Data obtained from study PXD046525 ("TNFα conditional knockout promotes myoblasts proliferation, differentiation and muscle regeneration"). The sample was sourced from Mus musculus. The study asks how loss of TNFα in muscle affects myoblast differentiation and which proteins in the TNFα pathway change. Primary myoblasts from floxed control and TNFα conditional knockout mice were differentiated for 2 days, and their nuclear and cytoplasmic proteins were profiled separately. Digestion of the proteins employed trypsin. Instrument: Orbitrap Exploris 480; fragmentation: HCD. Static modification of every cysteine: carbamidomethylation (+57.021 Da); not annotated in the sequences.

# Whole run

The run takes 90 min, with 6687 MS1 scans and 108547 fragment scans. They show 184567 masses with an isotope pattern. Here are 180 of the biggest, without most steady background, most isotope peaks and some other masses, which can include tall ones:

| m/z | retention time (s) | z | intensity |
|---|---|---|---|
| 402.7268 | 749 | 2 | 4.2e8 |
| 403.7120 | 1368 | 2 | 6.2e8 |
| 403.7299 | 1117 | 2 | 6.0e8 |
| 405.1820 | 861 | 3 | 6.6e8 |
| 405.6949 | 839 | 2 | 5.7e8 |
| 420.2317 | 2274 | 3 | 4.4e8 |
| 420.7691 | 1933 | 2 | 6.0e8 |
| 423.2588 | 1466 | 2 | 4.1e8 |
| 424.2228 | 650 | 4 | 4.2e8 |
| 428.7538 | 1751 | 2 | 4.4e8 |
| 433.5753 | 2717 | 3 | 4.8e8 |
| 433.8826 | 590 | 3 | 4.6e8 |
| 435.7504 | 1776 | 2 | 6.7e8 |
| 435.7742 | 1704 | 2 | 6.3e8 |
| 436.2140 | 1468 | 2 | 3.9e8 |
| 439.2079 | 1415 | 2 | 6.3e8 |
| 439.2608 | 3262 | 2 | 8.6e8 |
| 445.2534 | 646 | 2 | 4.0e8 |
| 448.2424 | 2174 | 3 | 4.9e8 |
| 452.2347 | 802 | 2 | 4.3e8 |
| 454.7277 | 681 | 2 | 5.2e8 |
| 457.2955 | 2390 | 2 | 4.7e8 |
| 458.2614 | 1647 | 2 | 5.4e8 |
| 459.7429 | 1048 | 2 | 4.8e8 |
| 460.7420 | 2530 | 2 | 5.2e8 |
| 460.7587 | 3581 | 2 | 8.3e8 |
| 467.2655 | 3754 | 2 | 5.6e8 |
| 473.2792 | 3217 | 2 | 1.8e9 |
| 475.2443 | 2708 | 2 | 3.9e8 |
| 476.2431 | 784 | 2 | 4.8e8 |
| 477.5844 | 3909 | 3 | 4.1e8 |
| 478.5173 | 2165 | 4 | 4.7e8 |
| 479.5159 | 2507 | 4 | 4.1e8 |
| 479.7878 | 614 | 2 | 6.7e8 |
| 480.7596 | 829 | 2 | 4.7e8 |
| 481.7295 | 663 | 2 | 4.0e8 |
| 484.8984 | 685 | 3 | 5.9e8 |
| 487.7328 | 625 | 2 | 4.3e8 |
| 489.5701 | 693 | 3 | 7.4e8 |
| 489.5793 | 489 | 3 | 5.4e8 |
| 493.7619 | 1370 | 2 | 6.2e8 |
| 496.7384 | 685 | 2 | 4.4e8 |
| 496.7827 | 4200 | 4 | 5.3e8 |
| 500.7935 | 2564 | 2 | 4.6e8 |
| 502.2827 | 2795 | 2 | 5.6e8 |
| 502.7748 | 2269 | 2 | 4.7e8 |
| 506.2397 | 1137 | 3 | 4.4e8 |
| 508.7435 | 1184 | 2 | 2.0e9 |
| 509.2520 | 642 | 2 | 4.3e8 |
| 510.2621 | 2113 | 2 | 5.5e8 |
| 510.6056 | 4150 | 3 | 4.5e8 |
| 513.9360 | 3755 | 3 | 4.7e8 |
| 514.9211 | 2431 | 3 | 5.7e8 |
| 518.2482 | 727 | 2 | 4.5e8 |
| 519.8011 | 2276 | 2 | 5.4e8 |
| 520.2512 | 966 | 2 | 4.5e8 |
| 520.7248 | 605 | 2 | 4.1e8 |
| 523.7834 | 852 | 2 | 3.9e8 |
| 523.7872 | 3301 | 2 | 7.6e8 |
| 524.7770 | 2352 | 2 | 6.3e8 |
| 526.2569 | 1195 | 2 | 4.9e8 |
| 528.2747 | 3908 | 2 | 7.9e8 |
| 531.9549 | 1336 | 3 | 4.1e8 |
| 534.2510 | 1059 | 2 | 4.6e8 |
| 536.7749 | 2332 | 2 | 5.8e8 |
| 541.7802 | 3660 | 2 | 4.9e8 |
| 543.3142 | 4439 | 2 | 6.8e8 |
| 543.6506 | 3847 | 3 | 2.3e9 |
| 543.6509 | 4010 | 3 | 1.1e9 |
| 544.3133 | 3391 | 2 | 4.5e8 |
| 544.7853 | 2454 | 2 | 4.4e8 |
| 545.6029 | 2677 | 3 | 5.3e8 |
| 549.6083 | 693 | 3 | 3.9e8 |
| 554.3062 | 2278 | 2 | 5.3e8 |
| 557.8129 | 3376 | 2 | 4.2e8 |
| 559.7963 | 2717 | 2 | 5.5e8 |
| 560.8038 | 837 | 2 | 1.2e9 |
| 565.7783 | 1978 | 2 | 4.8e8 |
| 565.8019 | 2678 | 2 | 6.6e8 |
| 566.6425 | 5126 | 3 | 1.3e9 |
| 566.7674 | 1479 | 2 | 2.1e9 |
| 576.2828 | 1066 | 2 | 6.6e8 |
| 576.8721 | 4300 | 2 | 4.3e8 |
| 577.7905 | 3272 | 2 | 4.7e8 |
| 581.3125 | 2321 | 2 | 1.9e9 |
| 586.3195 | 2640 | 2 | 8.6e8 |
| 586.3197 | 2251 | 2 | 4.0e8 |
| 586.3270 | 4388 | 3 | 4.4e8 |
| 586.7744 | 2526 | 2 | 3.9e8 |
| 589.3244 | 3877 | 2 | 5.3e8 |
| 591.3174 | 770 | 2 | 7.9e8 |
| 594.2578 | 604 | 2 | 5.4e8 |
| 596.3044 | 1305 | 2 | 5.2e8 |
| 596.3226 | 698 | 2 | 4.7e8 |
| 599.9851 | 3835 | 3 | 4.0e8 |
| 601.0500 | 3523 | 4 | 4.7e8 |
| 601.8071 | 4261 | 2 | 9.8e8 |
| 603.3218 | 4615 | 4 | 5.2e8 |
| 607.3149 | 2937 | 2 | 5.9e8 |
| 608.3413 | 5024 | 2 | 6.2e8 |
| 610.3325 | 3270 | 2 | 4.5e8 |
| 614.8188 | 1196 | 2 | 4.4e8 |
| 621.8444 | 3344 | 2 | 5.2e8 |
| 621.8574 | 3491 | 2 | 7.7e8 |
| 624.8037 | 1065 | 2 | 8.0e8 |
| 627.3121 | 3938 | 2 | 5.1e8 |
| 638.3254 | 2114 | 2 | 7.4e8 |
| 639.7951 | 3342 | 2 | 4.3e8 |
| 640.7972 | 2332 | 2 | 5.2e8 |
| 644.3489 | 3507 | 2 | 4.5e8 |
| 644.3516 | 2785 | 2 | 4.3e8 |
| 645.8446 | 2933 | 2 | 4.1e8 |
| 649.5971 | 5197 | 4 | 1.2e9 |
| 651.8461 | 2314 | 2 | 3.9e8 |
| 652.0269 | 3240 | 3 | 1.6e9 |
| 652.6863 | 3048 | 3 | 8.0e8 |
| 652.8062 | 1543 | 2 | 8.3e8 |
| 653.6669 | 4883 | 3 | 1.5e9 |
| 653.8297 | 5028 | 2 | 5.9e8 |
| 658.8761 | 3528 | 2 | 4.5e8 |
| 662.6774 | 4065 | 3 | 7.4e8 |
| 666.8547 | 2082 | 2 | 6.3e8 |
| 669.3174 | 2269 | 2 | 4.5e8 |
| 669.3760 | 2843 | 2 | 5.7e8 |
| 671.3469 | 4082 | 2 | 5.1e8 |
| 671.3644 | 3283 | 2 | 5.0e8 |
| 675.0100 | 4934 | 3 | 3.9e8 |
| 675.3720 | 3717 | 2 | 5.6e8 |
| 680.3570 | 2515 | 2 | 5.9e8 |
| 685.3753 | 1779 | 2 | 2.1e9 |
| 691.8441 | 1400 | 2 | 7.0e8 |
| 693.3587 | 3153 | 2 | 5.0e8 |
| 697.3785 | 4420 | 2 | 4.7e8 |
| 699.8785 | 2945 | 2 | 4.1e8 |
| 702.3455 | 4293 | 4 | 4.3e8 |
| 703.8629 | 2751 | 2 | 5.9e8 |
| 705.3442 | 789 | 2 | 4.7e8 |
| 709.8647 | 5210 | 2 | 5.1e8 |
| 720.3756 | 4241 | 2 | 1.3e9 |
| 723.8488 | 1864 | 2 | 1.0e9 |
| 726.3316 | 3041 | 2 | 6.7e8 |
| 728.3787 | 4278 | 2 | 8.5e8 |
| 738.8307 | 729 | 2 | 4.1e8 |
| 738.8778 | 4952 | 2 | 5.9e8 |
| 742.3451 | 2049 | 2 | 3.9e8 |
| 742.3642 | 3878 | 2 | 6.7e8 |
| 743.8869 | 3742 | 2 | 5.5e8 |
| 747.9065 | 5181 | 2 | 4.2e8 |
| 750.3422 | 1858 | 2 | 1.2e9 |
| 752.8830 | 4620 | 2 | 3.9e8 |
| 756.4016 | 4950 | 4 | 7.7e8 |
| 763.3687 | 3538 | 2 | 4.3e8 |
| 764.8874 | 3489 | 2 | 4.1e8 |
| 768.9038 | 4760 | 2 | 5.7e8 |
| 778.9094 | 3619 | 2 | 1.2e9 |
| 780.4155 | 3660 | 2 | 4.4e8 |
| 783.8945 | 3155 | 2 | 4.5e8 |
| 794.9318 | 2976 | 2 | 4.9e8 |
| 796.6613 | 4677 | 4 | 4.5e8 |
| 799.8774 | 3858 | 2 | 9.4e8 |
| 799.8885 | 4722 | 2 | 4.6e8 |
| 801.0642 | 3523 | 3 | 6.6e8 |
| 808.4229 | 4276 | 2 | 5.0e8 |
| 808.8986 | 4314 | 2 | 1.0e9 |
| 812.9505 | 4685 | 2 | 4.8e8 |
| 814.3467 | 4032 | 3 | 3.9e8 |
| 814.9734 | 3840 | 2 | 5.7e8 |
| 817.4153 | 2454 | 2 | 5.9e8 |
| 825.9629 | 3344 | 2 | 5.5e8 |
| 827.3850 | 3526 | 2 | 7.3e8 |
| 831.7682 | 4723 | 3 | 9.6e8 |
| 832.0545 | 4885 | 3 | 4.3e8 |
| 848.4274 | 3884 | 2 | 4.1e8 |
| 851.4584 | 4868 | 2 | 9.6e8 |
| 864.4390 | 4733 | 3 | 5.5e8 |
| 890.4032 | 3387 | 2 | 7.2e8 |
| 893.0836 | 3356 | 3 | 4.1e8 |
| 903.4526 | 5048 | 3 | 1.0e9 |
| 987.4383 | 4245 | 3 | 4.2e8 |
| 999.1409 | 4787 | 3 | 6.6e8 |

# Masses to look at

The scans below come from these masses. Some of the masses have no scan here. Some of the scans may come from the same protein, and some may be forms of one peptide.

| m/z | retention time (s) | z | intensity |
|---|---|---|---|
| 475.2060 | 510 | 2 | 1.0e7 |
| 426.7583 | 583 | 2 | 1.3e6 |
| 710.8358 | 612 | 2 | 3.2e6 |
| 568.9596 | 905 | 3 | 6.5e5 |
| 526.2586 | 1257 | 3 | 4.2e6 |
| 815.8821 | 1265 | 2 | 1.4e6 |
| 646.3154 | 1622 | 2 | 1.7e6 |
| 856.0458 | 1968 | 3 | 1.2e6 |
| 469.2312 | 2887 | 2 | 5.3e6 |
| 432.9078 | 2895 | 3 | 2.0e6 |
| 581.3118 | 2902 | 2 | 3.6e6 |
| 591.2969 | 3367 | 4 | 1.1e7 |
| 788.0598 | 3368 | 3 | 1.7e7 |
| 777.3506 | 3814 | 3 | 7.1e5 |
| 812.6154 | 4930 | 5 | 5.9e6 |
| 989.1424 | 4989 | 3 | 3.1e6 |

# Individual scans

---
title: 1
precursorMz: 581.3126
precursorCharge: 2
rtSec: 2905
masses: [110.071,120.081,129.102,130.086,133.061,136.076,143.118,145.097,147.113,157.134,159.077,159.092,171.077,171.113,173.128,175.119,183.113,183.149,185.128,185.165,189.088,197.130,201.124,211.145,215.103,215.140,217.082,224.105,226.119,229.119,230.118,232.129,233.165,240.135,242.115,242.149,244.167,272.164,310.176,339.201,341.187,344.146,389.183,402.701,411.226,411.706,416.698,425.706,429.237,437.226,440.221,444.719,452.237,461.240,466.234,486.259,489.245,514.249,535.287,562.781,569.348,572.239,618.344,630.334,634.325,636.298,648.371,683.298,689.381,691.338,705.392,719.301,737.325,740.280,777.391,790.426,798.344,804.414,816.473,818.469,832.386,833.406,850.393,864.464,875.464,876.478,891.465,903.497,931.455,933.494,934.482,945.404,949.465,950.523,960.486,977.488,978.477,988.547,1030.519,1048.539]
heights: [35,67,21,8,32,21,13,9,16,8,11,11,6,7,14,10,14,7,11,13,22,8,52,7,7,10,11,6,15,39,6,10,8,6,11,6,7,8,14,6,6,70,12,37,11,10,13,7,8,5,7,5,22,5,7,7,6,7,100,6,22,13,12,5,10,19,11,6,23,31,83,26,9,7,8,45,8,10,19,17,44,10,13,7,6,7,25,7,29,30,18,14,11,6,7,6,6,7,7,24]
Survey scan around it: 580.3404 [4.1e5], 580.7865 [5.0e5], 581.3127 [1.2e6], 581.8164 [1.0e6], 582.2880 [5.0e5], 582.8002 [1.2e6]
Peptide: LDDIGLPQYK
Confidence: near certain, 99%
Peak identities: y1-H2O = 129.102, y1-NH3 = 130.086, immonium Y = 136.076, y1 = 147.113, a2 = 201.124, b2 = 229.119, y2 = 310.176, int. LPQ = 339.201, b3 = 344.146, int. PQY = 389.183, a5 = 486.259, b5 = 514.249, y4 = 535.287, y5 = 648.371, y6 = 705.392, y7 = 818.469, y8 = 933.494, y9-H2O = 1030.519, y9 = 1048.539

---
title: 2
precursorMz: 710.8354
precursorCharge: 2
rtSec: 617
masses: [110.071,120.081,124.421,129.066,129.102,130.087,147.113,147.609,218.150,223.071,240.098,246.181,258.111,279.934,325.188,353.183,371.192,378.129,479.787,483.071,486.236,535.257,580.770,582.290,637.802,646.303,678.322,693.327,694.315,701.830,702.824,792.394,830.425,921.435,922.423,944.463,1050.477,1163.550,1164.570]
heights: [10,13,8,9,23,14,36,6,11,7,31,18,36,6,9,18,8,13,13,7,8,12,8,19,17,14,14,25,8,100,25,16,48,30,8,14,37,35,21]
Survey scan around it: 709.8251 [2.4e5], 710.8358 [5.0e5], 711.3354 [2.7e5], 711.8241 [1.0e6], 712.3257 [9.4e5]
Peptide: EQLEEKECEVK
Confidence: near certain, 99%
Peak identities: y1-H2O = 129.102, y1-NH3 = 130.087, y1 = 147.113, b2-H2O = 240.098, y2 = 246.181, b2 = 258.111, b3-H2O = 353.183, b3 = 371.192, y4 = 535.257, y9^2 = 582.290, y10-NH3^2 = 637.802, y10^2 = 646.303, prec-H2O^2 = 701.830, y6 = 792.394, y7 = 921.435, y8 = 1050.477, y9 = 1163.550

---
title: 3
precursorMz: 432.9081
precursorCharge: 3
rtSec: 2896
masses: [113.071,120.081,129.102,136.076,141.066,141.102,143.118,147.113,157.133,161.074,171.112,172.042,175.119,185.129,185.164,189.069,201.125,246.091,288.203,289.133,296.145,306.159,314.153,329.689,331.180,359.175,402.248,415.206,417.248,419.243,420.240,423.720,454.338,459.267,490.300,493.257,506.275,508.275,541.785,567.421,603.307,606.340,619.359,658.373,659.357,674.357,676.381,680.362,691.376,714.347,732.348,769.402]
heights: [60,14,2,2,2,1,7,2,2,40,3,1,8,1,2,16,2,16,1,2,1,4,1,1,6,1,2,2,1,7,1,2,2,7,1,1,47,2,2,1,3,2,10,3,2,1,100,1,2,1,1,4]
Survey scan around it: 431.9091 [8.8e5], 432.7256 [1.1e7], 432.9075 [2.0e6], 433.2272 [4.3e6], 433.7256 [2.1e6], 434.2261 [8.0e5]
Peptide: KLTFSNFGNLR
Confidence: very likely, 90%
Peak identities: immonium F = 120.081, y1 = 175.119, y2 = 288.203, y3 = 402.248, y4 = 459.267, b4 = 490.300, y5 = 606.340, b6-NH3 = 674.357, b6 = 691.376
Probable second peptide in the scan: GMGLSLMR [z=2] - b2 = 189.069, b3 = 246.091, y2 = 306.159, b4 = 359.175, y3 = 419.243, y4 = 506.275, y5 = 619.359, y6 = 676.381

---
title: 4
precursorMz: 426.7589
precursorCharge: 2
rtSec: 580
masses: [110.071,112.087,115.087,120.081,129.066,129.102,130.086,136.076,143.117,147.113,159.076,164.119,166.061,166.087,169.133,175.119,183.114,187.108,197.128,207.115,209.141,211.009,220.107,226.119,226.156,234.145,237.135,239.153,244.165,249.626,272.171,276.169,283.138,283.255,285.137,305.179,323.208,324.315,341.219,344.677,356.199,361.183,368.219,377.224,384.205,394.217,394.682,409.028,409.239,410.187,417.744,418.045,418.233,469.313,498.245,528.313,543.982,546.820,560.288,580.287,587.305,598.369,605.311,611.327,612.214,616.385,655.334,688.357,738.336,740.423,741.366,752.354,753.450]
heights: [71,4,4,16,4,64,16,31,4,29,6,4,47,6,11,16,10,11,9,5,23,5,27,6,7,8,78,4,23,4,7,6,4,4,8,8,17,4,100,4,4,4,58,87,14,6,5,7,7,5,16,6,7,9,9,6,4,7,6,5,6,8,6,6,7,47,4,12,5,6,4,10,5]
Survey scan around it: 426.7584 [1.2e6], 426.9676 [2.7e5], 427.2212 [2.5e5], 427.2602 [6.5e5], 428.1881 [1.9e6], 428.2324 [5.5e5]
Peptide: VHFKPPK
Confidence: near certain, 99%
Peak identities: immonium H = 110.071, immonium F = 120.081, y1-H2O = 129.102, y1-NH3 = 130.086, y1 = 147.113, a2 = 209.141, y2-H2O = 226.156, b2 = 237.135, y2 = 244.165, int. FK = 276.169, int. HF = 285.137, b5^2 = 305.179, y3-H2O = 323.208, y3 = 341.219, y6^2 = 377.224, b3 = 384.205, y4 = 469.313, y5 = 616.385

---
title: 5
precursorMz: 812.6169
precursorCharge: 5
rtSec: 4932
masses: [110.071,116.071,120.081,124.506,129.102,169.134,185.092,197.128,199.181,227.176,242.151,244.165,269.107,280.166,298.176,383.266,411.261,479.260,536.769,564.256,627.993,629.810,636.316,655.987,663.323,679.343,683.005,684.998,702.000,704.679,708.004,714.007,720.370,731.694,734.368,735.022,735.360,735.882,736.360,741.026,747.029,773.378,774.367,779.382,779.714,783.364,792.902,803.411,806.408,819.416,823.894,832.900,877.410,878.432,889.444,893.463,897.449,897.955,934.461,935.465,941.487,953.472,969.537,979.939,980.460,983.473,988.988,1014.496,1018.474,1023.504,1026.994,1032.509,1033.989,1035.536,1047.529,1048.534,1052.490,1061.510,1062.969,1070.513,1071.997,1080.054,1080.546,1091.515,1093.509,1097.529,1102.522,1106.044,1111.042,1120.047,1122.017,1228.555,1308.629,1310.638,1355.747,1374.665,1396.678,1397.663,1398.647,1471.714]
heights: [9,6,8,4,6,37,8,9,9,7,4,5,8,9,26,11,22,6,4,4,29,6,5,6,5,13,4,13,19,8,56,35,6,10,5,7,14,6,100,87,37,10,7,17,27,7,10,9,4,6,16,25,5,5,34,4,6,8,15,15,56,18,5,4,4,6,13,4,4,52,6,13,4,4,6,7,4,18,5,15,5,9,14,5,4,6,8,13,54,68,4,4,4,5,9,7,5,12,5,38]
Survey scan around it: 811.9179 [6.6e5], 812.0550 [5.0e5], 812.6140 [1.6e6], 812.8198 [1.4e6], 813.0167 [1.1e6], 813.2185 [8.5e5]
Peptide: DLLHTSAPEEFHTSVLQASIPSLLPPSVDVDTCEKPK as its M+1 isotope
Confidence: very likely, 90%
Peak identities: immonium H = 110.071, immonium F = 120.081, y1-H2O = 129.102, y4-H2O^2 = 242.151, y2 = 244.165, int. SIP-H2O = 280.166, int. SIP = 298.176, int. IPSL = 411.261, b4 = 479.260, y17^3 = 627.993, b7-H2O = 720.370, y13^2 = 736.360, b14-H2O^2 = 774.367, b14^2 = 783.364, y14^2 = 792.902, b15-H2O^2 = 823.894, b15^2 = 832.900, y7 = 877.410, b16^2 = 889.444, y17^2 = 941.487, b17^2 = 953.472, b18^2 = 988.988, b19-H2O^2 = 1023.504, b19^2 = 1032.509, b20-H2O^2 = 1080.054, b20-NH3^2 = 1080.546, y9 = 1091.515, b10 = 1093.509, y12 = 1374.665, y13 = 1471.714

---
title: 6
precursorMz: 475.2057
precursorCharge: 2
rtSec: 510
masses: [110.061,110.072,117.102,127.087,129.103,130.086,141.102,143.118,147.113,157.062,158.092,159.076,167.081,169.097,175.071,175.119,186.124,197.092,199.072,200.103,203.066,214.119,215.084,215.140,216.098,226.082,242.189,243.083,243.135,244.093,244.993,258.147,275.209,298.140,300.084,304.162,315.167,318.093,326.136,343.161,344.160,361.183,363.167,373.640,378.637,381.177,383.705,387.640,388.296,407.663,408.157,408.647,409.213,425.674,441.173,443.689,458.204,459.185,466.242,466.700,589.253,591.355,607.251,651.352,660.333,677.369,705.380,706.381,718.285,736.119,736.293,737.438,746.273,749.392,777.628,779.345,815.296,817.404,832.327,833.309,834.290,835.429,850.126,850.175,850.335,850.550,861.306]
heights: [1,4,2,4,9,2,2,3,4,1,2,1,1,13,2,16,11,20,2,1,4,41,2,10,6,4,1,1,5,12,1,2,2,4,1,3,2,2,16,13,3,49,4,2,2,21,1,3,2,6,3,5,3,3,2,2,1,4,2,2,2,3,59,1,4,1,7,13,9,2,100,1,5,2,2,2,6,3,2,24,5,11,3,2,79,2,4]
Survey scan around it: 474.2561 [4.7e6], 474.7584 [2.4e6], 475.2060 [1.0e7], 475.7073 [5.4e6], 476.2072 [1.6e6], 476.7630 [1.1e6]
Peptide: VNEMDGER
Confidence: near certain, 99%
Peak identities: y1-NH3 = 158.092, y1 = 175.119, a2 = 186.124, b2-NH3 = 197.092, b2 = 214.119, int. NE-CO = 216.098, int. NE-H2O = 226.082, int. NE = 244.093, y2 = 304.162, a3 = 315.167, b3-NH3 = 326.136, b3 = 343.161, y3-NH3 = 344.160, y3 = 361.183, y7^2 = 425.674, y4-H2O = 458.204, y4-NH3 = 459.185, y5 = 607.251, y6-H2O = 718.285, y6 = 736.293, y7-H2O = 832.327, y7-NH3 = 833.309, y7 = 850.335

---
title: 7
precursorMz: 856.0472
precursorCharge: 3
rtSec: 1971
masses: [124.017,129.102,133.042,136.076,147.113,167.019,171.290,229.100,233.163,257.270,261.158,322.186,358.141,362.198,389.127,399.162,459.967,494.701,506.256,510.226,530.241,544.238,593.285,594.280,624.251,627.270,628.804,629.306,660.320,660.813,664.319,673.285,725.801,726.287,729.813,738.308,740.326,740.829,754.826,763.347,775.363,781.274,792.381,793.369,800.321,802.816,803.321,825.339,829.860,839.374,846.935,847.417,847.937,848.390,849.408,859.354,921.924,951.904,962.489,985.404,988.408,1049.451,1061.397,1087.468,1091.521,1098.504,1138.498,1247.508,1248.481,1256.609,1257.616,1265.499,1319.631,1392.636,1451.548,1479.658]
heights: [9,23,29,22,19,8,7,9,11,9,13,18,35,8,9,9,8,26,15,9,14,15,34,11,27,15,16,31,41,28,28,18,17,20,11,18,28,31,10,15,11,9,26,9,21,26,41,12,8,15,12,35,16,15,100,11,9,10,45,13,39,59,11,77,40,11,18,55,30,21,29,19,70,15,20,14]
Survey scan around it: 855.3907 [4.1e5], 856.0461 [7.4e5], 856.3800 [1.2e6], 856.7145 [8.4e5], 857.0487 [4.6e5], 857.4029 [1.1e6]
Peptide: KHEDGEEYVCPMELGQASGSSQK
Confidence: near certain, 99%
Peak identities: y1-H2O = 129.102, immonium C(cam) = 133.042, immonium Y = 136.076, y1 = 147.113, int. PM = 229.100, int. PME = 358.141, y3 = 362.198, b8^2 = 494.701, y5 = 506.256, b4 = 510.226, b9^2 = 544.238, y6 = 593.285, b10^2 = 624.251, y13^2 = 660.320, y7 = 664.319, b12^2 = 738.308, y14^2 = 740.326, y14^2 13C = 740.829, y8-NH3 = 775.363, y8 = 792.381, b13^2 = 802.816, b13^2 13C = 803.321, b7 = 825.339, y9 = 849.408, b14^2 = 859.354, b16^2 = 951.904, y10 = 962.489, b8 = 988.408, b9 = 1087.468, y11 = 1091.521, b10 = 1247.508, y13 = 1319.631, y14 = 1479.658

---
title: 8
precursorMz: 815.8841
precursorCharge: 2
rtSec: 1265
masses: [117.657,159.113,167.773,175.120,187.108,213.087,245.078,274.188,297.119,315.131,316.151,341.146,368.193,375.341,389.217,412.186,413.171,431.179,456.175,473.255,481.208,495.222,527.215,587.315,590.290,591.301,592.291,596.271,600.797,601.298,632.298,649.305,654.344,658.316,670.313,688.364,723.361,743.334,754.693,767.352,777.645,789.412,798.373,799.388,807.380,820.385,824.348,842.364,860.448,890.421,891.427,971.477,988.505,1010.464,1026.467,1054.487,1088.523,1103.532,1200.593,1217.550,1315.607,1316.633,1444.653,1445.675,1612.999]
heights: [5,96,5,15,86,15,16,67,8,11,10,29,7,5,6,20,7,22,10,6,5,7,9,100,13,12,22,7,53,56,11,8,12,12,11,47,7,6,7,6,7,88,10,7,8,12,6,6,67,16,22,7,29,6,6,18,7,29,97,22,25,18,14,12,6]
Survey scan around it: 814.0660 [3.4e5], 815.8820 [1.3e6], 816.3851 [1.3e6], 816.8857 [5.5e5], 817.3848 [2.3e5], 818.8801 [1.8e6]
Peptide: SVEDPDQATTPTDVR
Confidence: near certain, 99%
Peak identities: a2 = 159.113, y1 = 175.120, b2 = 187.108, int. DP = 213.087, int. ED = 245.078, y2 = 274.188, b3 = 316.151, int. PDQ = 341.146, y3 = 389.217, int. PDQA = 412.186, b4-H2O = 413.171, b4 = 431.179, int. DPDQ = 456.175, y5 = 587.315, y11-NH3^2 = 592.291, y11^2 = 600.797, y11^2 13C = 601.298, y12-H2O^2 = 649.305, y12^2 = 658.316, y6 = 688.364, y7 = 789.412, prec-NH3^2 = 807.380, b8-H2O = 824.348, b8 = 842.364, y8 = 860.448, y9-NH3 = 971.477, y9 = 988.505, y10 = 1103.532, y11 = 1200.593, y12 = 1315.607, y13 = 1444.653
Probable second peptide in the scan: EANVYYASTPSGESR [z=2] - b3 = 315.131, y6 = 632.298, y8 = 820.385, y10 = 1054.487, y11 = 1217.550

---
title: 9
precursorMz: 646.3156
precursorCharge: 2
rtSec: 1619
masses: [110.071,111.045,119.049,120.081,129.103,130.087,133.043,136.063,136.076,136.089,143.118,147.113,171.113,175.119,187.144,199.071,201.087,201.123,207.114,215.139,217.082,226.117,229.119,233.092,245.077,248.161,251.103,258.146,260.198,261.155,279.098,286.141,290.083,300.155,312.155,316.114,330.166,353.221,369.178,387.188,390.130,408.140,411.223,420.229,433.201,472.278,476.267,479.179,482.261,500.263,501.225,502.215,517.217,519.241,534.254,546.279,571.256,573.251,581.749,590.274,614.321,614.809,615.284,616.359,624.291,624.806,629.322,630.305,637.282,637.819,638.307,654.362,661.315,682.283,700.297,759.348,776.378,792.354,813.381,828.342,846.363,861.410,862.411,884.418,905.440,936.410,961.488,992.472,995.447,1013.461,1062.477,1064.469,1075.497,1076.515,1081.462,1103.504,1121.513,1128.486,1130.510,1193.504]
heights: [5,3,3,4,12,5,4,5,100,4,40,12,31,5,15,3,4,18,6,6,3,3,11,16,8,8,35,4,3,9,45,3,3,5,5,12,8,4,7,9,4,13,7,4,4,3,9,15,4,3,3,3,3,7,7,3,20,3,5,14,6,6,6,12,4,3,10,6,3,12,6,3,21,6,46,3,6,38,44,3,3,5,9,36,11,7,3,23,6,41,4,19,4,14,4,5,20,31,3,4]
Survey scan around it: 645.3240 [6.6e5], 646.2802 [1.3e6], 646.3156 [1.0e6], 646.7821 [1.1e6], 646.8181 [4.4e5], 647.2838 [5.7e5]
Peptide: AVESLMAANEEK
Confidence: near certain, 99%
Peak identities: y1-H2O = 129.103, y1-NH3 = 130.087, a2 = 143.118, y1 = 147.113, b2 = 171.113, y2-H2O = 258.146, b3 = 300.155, int. ESL-H2O = 312.155, int. ESL = 330.166, b4-H2O = 369.178, b4 = 387.188, b5-H2O = 482.261, y4-H2O = 501.225, y4-NH3 = 502.215, y4 = 519.241, y5-NH3 = 573.251, y5 = 590.274, y6 = 661.315, y7 = 792.354, y8 = 905.440, y9 = 992.472, y10-H2O = 1103.504, y10 = 1121.513, b11-NH3 = 1128.486

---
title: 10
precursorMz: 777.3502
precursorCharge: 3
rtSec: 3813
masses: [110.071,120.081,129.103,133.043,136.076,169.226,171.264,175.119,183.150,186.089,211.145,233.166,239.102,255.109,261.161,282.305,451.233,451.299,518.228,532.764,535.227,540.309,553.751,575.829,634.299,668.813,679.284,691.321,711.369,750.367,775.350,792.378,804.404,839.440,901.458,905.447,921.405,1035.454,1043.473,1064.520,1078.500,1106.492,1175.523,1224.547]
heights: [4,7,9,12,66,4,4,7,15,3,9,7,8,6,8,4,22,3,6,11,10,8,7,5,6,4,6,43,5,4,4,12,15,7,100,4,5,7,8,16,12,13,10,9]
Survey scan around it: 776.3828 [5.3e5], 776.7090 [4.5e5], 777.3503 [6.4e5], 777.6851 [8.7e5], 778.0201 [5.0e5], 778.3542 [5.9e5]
Peptide: IFSGCNIENACYPLGVCAER
Confidence: near certain, 99%
Peak identities: immonium F = 120.081, immonium C(cam) = 133.043, immonium Y = 136.076, y1 = 175.119, int. PL-CO = 183.150, int. NA = 186.089, int. PL = 211.145, a2 = 233.166, b2 = 261.161, y8^2 = 451.233, y9^2 = 532.764, y4 = 535.227, y5 = 634.299, b6 = 679.284, y6 = 691.321, b7-NH3 = 775.350, b7 = 792.378, y7 = 804.404, y8 = 901.458, b8 = 921.405, b9 = 1035.454, y9 = 1064.520, a10 = 1078.500, b10 = 1106.492, y10 = 1224.547

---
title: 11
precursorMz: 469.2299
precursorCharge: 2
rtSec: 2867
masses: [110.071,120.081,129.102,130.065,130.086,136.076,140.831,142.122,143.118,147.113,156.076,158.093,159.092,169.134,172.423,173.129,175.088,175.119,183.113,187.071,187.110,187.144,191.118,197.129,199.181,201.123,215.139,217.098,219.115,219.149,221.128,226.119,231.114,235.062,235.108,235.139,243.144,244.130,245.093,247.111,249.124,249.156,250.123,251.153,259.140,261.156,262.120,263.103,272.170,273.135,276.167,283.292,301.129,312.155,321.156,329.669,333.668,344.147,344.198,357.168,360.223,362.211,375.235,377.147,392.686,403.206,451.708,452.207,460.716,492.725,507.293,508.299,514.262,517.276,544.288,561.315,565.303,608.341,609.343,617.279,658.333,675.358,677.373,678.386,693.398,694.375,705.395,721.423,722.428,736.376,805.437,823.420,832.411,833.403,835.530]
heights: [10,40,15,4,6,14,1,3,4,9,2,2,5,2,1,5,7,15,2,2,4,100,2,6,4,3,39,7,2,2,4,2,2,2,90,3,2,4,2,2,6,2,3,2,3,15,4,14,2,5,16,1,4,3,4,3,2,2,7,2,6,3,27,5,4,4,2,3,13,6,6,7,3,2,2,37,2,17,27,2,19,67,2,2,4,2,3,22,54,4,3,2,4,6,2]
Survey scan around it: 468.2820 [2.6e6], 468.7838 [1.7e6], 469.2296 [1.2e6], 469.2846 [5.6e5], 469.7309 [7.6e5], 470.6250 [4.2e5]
Peptide: DFNWVTR
Confidence: near certain, 98%
Peak identities: immonium F = 120.081, y1-NH3 = 158.093, immonium W = 159.092, int. VT-CO = 173.129, y1 = 175.119, int. VT-H2O = 183.113, int. VT = 201.123, a2 = 235.108, b2-H2O = 245.093, y2-NH3 = 259.140, int. FN = 262.120, b2 = 263.103, int. NW-CO = 273.135, y2 = 276.167, int. NW = 301.129, y5-NH3^2 = 329.669, y3 = 375.235, b3 = 377.147, y6-NH3^2 = 403.206, prec-NH3^2 = 460.716, y4-NH3 = 544.288, y4 = 561.315, y5-NH3 = 658.333, y5 = 675.358

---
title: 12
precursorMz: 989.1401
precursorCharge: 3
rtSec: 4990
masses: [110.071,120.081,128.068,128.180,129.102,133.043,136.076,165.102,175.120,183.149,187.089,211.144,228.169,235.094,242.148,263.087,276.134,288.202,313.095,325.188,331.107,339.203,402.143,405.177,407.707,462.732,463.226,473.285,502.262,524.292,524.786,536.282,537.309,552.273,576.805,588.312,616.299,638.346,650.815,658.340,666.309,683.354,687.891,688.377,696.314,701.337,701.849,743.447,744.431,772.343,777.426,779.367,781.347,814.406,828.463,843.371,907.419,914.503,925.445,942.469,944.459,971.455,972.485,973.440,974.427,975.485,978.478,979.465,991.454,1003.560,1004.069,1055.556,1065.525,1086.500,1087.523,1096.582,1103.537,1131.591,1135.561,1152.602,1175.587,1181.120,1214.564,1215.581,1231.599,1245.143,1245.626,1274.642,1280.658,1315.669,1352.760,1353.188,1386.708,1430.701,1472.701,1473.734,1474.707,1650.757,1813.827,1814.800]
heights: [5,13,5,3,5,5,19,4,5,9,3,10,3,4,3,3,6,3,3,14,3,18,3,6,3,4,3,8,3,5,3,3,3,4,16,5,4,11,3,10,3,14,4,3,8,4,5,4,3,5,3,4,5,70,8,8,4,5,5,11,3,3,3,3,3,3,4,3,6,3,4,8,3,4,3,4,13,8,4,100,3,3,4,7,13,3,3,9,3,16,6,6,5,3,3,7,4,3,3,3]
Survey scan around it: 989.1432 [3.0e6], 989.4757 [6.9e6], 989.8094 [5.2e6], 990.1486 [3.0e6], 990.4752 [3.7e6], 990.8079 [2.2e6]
Peptide: PLNPNFCFLQCTSAYPLQPEDANLR
Confidence: near certain, 99%
Peak identities: immonium F = 120.081, immonium C(cam) = 133.043, immonium Y = 136.076, y1 = 175.120, a2 = 183.149, b2 = 211.144, y2 = 288.202, b3 = 325.188, int. PLQ = 339.203, y7^2 = 407.707, y8-H2O^2 = 462.732, y8-NH3^2 = 463.226, y4 = 473.285, b5 = 536.282, y10^2 = 576.805, y5 = 588.312, y11^2 = 658.340, b6 = 683.354, y7 = 814.406, y8-NH3 = 925.445, y8 = 942.469, b8-NH3 = 973.440, y9 = 1055.556, b9-NH3 = 1086.500, b9 = 1103.537, y10 = 1152.602, b10-NH3 = 1214.564, y20^2 = 1215.581, b10 = 1231.599, y11 = 1315.669, y12 = 1386.708, y13 = 1473.734, b14 = 1650.757, b15 = 1813.827

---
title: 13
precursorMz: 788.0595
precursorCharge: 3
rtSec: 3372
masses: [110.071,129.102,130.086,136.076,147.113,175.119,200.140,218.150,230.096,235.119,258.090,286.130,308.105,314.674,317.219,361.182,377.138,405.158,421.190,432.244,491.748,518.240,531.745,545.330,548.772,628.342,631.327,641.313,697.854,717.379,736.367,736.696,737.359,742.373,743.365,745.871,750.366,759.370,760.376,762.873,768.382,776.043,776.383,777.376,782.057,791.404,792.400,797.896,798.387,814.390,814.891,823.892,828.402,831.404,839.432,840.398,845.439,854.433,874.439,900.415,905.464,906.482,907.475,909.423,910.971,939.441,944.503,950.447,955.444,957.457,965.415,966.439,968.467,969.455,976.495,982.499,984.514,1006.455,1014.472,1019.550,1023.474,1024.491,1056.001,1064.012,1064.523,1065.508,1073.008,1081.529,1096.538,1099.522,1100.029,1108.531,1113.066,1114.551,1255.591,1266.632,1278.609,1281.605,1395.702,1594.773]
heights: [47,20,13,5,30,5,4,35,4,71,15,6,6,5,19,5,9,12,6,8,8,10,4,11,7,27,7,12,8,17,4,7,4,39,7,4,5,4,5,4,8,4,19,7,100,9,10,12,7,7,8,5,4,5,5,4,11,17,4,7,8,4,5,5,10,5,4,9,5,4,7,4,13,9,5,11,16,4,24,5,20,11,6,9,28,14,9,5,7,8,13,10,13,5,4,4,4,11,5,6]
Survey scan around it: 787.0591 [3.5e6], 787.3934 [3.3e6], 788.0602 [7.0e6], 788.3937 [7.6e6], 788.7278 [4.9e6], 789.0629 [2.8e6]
Peptide: HPCFIIAEIGQNHQGDIDVAK
Confidence: near certain, 99%
Peak identities: immonium H = 110.071, y1-H2O = 129.102, y1-NH3 = 130.086, y1 = 147.113, y2-H2O = 200.140, y2 = 218.150, int. PC-CO = 230.096, b2 = 235.119, int. PC = 258.090, int. CF = 308.105, y3 = 317.219, b3-H2O = 377.138, int. PCF = 405.158, int. CFI = 421.190, y4 = 432.244, y9^2 = 491.748, int. PCFI = 518.240, y5 = 545.330, y10^2 = 548.772, int. PCFII = 631.327, y12^2 = 641.313, y13^2 = 697.854, y7 = 717.379, y20^3 = 742.373, b6-H2O = 750.366, b13^2 = 759.370, b6 = 768.382, prec-H2O^3 = 782.057, y15^2 = 797.896, b14-H2O^2 = 814.390, b14-NH3^2 = 814.891, y8-NH3 = 828.402, b7 = 839.432, y8 = 845.439, y16^2 = 854.433, b16-H2O^2 = 900.415, b16^2 = 909.423, y17^2 = 910.971, b8-H2O = 950.447, b17-NH3^2 = 957.457, b8 = 968.467, y9 = 982.499, y18^2 = 984.514, b18-H2O^2 = 1014.472, b18^2 = 1023.474, y19-NH3^2 = 1056.001, b19-H2O^2 = 1064.012, y19^2 = 1064.523, b19^2 = 1073.008, y10 = 1096.538, b20-H2O^2 = 1099.522, b20-NH3^2 = 1100.029, b20^2 = 1108.531, y20^2 = 1113.066, b11 = 1266.632, y12 = 1281.605, y15 = 1594.773

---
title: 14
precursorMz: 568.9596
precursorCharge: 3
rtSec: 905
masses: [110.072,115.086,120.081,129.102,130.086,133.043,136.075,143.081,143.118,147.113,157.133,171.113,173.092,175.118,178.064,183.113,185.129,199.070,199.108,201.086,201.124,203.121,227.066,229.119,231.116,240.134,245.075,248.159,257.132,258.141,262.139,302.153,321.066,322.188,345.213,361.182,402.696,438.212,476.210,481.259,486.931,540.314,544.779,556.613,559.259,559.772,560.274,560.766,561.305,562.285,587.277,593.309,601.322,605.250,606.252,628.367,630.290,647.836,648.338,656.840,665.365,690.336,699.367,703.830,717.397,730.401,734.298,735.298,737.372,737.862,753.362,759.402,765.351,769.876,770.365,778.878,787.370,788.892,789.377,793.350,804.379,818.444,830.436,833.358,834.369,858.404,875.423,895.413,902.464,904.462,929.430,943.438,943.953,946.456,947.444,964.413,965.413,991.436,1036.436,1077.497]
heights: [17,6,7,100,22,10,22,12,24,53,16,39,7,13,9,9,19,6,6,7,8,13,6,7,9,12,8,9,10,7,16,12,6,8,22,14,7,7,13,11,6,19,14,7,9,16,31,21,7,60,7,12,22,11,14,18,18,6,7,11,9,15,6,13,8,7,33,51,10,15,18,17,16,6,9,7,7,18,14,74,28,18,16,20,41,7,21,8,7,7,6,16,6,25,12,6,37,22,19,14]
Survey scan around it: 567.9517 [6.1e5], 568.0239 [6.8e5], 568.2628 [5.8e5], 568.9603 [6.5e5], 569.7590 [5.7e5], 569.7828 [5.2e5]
Peptide: KAVESLMAANEEKER
Confidence: near certain, 99%
Peak identities: y1 = 175.118, b2-NH3 = 183.113, b5^2 = 258.141, y6^2 = 402.696, y7^2 = 438.212, y4 = 561.305, y10-NH3^2 = 587.277, b6 = 628.367, y5 = 690.336, y12^2 = 703.830, y13^2 = 753.362, b7 = 759.402, y6-NH3 = 787.370, y14^2 = 788.892, y6 = 804.379, b8 = 830.436, y7-NH3 = 858.404, y7 = 875.423, y8-NH3 = 929.430, y8 = 946.456, y9 = 1077.497

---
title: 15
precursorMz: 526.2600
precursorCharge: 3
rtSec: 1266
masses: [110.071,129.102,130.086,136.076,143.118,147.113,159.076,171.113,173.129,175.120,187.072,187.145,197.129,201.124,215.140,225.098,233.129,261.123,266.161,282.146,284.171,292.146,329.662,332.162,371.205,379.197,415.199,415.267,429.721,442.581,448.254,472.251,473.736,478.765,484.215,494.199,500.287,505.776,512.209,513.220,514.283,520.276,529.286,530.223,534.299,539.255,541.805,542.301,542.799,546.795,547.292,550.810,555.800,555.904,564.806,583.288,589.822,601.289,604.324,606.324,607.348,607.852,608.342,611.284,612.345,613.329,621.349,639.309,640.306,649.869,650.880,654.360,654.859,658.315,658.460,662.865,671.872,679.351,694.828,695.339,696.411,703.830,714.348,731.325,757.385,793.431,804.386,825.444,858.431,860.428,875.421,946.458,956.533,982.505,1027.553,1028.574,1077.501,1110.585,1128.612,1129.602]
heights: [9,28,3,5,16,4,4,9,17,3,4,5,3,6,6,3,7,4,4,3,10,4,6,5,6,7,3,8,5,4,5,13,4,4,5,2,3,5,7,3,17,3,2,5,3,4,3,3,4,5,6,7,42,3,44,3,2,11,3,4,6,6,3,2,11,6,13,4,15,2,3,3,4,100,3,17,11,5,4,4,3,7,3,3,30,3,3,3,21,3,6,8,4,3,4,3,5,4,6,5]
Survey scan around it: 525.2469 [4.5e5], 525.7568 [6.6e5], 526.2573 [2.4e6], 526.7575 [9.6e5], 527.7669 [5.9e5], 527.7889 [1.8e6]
Relative to scan 14, this peptide measures about 128.10 Da lighter. Shared peaks include that scan's y1, y6, y7, y8, y9 and y12^2.
Peptide: AVESLMAANEEKER
Confidence: very likely, 90%
Peak identities: a2 = 143.118, b2 = 171.113, y1 = 175.120, b3-H2O = 282.146, y8^2 = 473.736, y9^2 = 539.255, y11^2 = 639.309, y12-H2O^2 = 694.828, y12^2 = 703.830, y6 = 804.386, y7 = 875.421, y8 = 946.458, y9 = 1077.501
Probable second peptide in the scan: KGTKPPSPYATITVGETSHK [z=4] - y1 = 147.113, y2 = 284.171, y3 = 371.205, b4 = 415.267, y4 = 472.251, y6 = 658.315, y7 = 757.385, y8 = 858.431, b10 = 1027.553, b11 = 1128.612

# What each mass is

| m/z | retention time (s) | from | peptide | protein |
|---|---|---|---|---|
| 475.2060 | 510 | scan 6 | VNEMDGER | Ppfibp1 |
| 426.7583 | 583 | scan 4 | VHFKPPK | Mix23 |
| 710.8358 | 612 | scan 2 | EQLEEKECEVK | Ppfibp1 |
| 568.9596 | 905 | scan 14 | KAVESLMAANEEKER | Ppfibp1 |
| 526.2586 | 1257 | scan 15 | AVESLMAANEEKER | Ppfibp1 |
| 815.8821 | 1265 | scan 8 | SVEDPDQATTPTDVR | Ccnd2 |
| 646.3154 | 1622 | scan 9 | AVESLMAANEEK | Ppfibp1 |
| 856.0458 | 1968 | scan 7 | KHEDGEEYVCPMELGQASGSSQK | Ppfibp1 |
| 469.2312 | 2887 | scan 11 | DFNWVTR | Ppfibp1 |
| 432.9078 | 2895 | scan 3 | KLTFSNFGNLR | Ppfibp1 |
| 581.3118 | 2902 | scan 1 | LDDIGLPQYK | Ppfibp1 (or a close relative) |
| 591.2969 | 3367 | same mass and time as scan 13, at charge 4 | HPCFIIAEIGQNHQGDIDVAK | Nans |
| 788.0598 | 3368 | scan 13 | HPCFIIAEIGQNHQGDIDVAK | Nans |
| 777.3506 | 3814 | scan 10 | IFSGCNIENACYPLGVCAER | Cda |
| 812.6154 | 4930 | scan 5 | DLLHTSAPEEFHTSVLQASIPSLLPPSVDVDTCEKPK as its M+1 isotope | Ppfibp1 |
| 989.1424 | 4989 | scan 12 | PLNPNFCFLQCTSAYPLQPEDANLR | Nans |

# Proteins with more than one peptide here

- Scans 1, 2, 3, 5, 6, 7, 9, 11, 14 and 15: 10 peptides of Liprin-beta-1 (Ppfibp1, Q8C8U0). These scans cover residues 214-221, 240-250, 279-293, 359-395, 679-685, 687-696, 863-873 and 876-898 of its 969 residues. 1 of the peptides could also come from a close relative.
- Scans 12 and 13: 2 peptides of N-acetylneuraminate-9-phosphate synthase (Nans, Q99J77). These scans cover residues 17-37 and 174-198 of its 359 residues.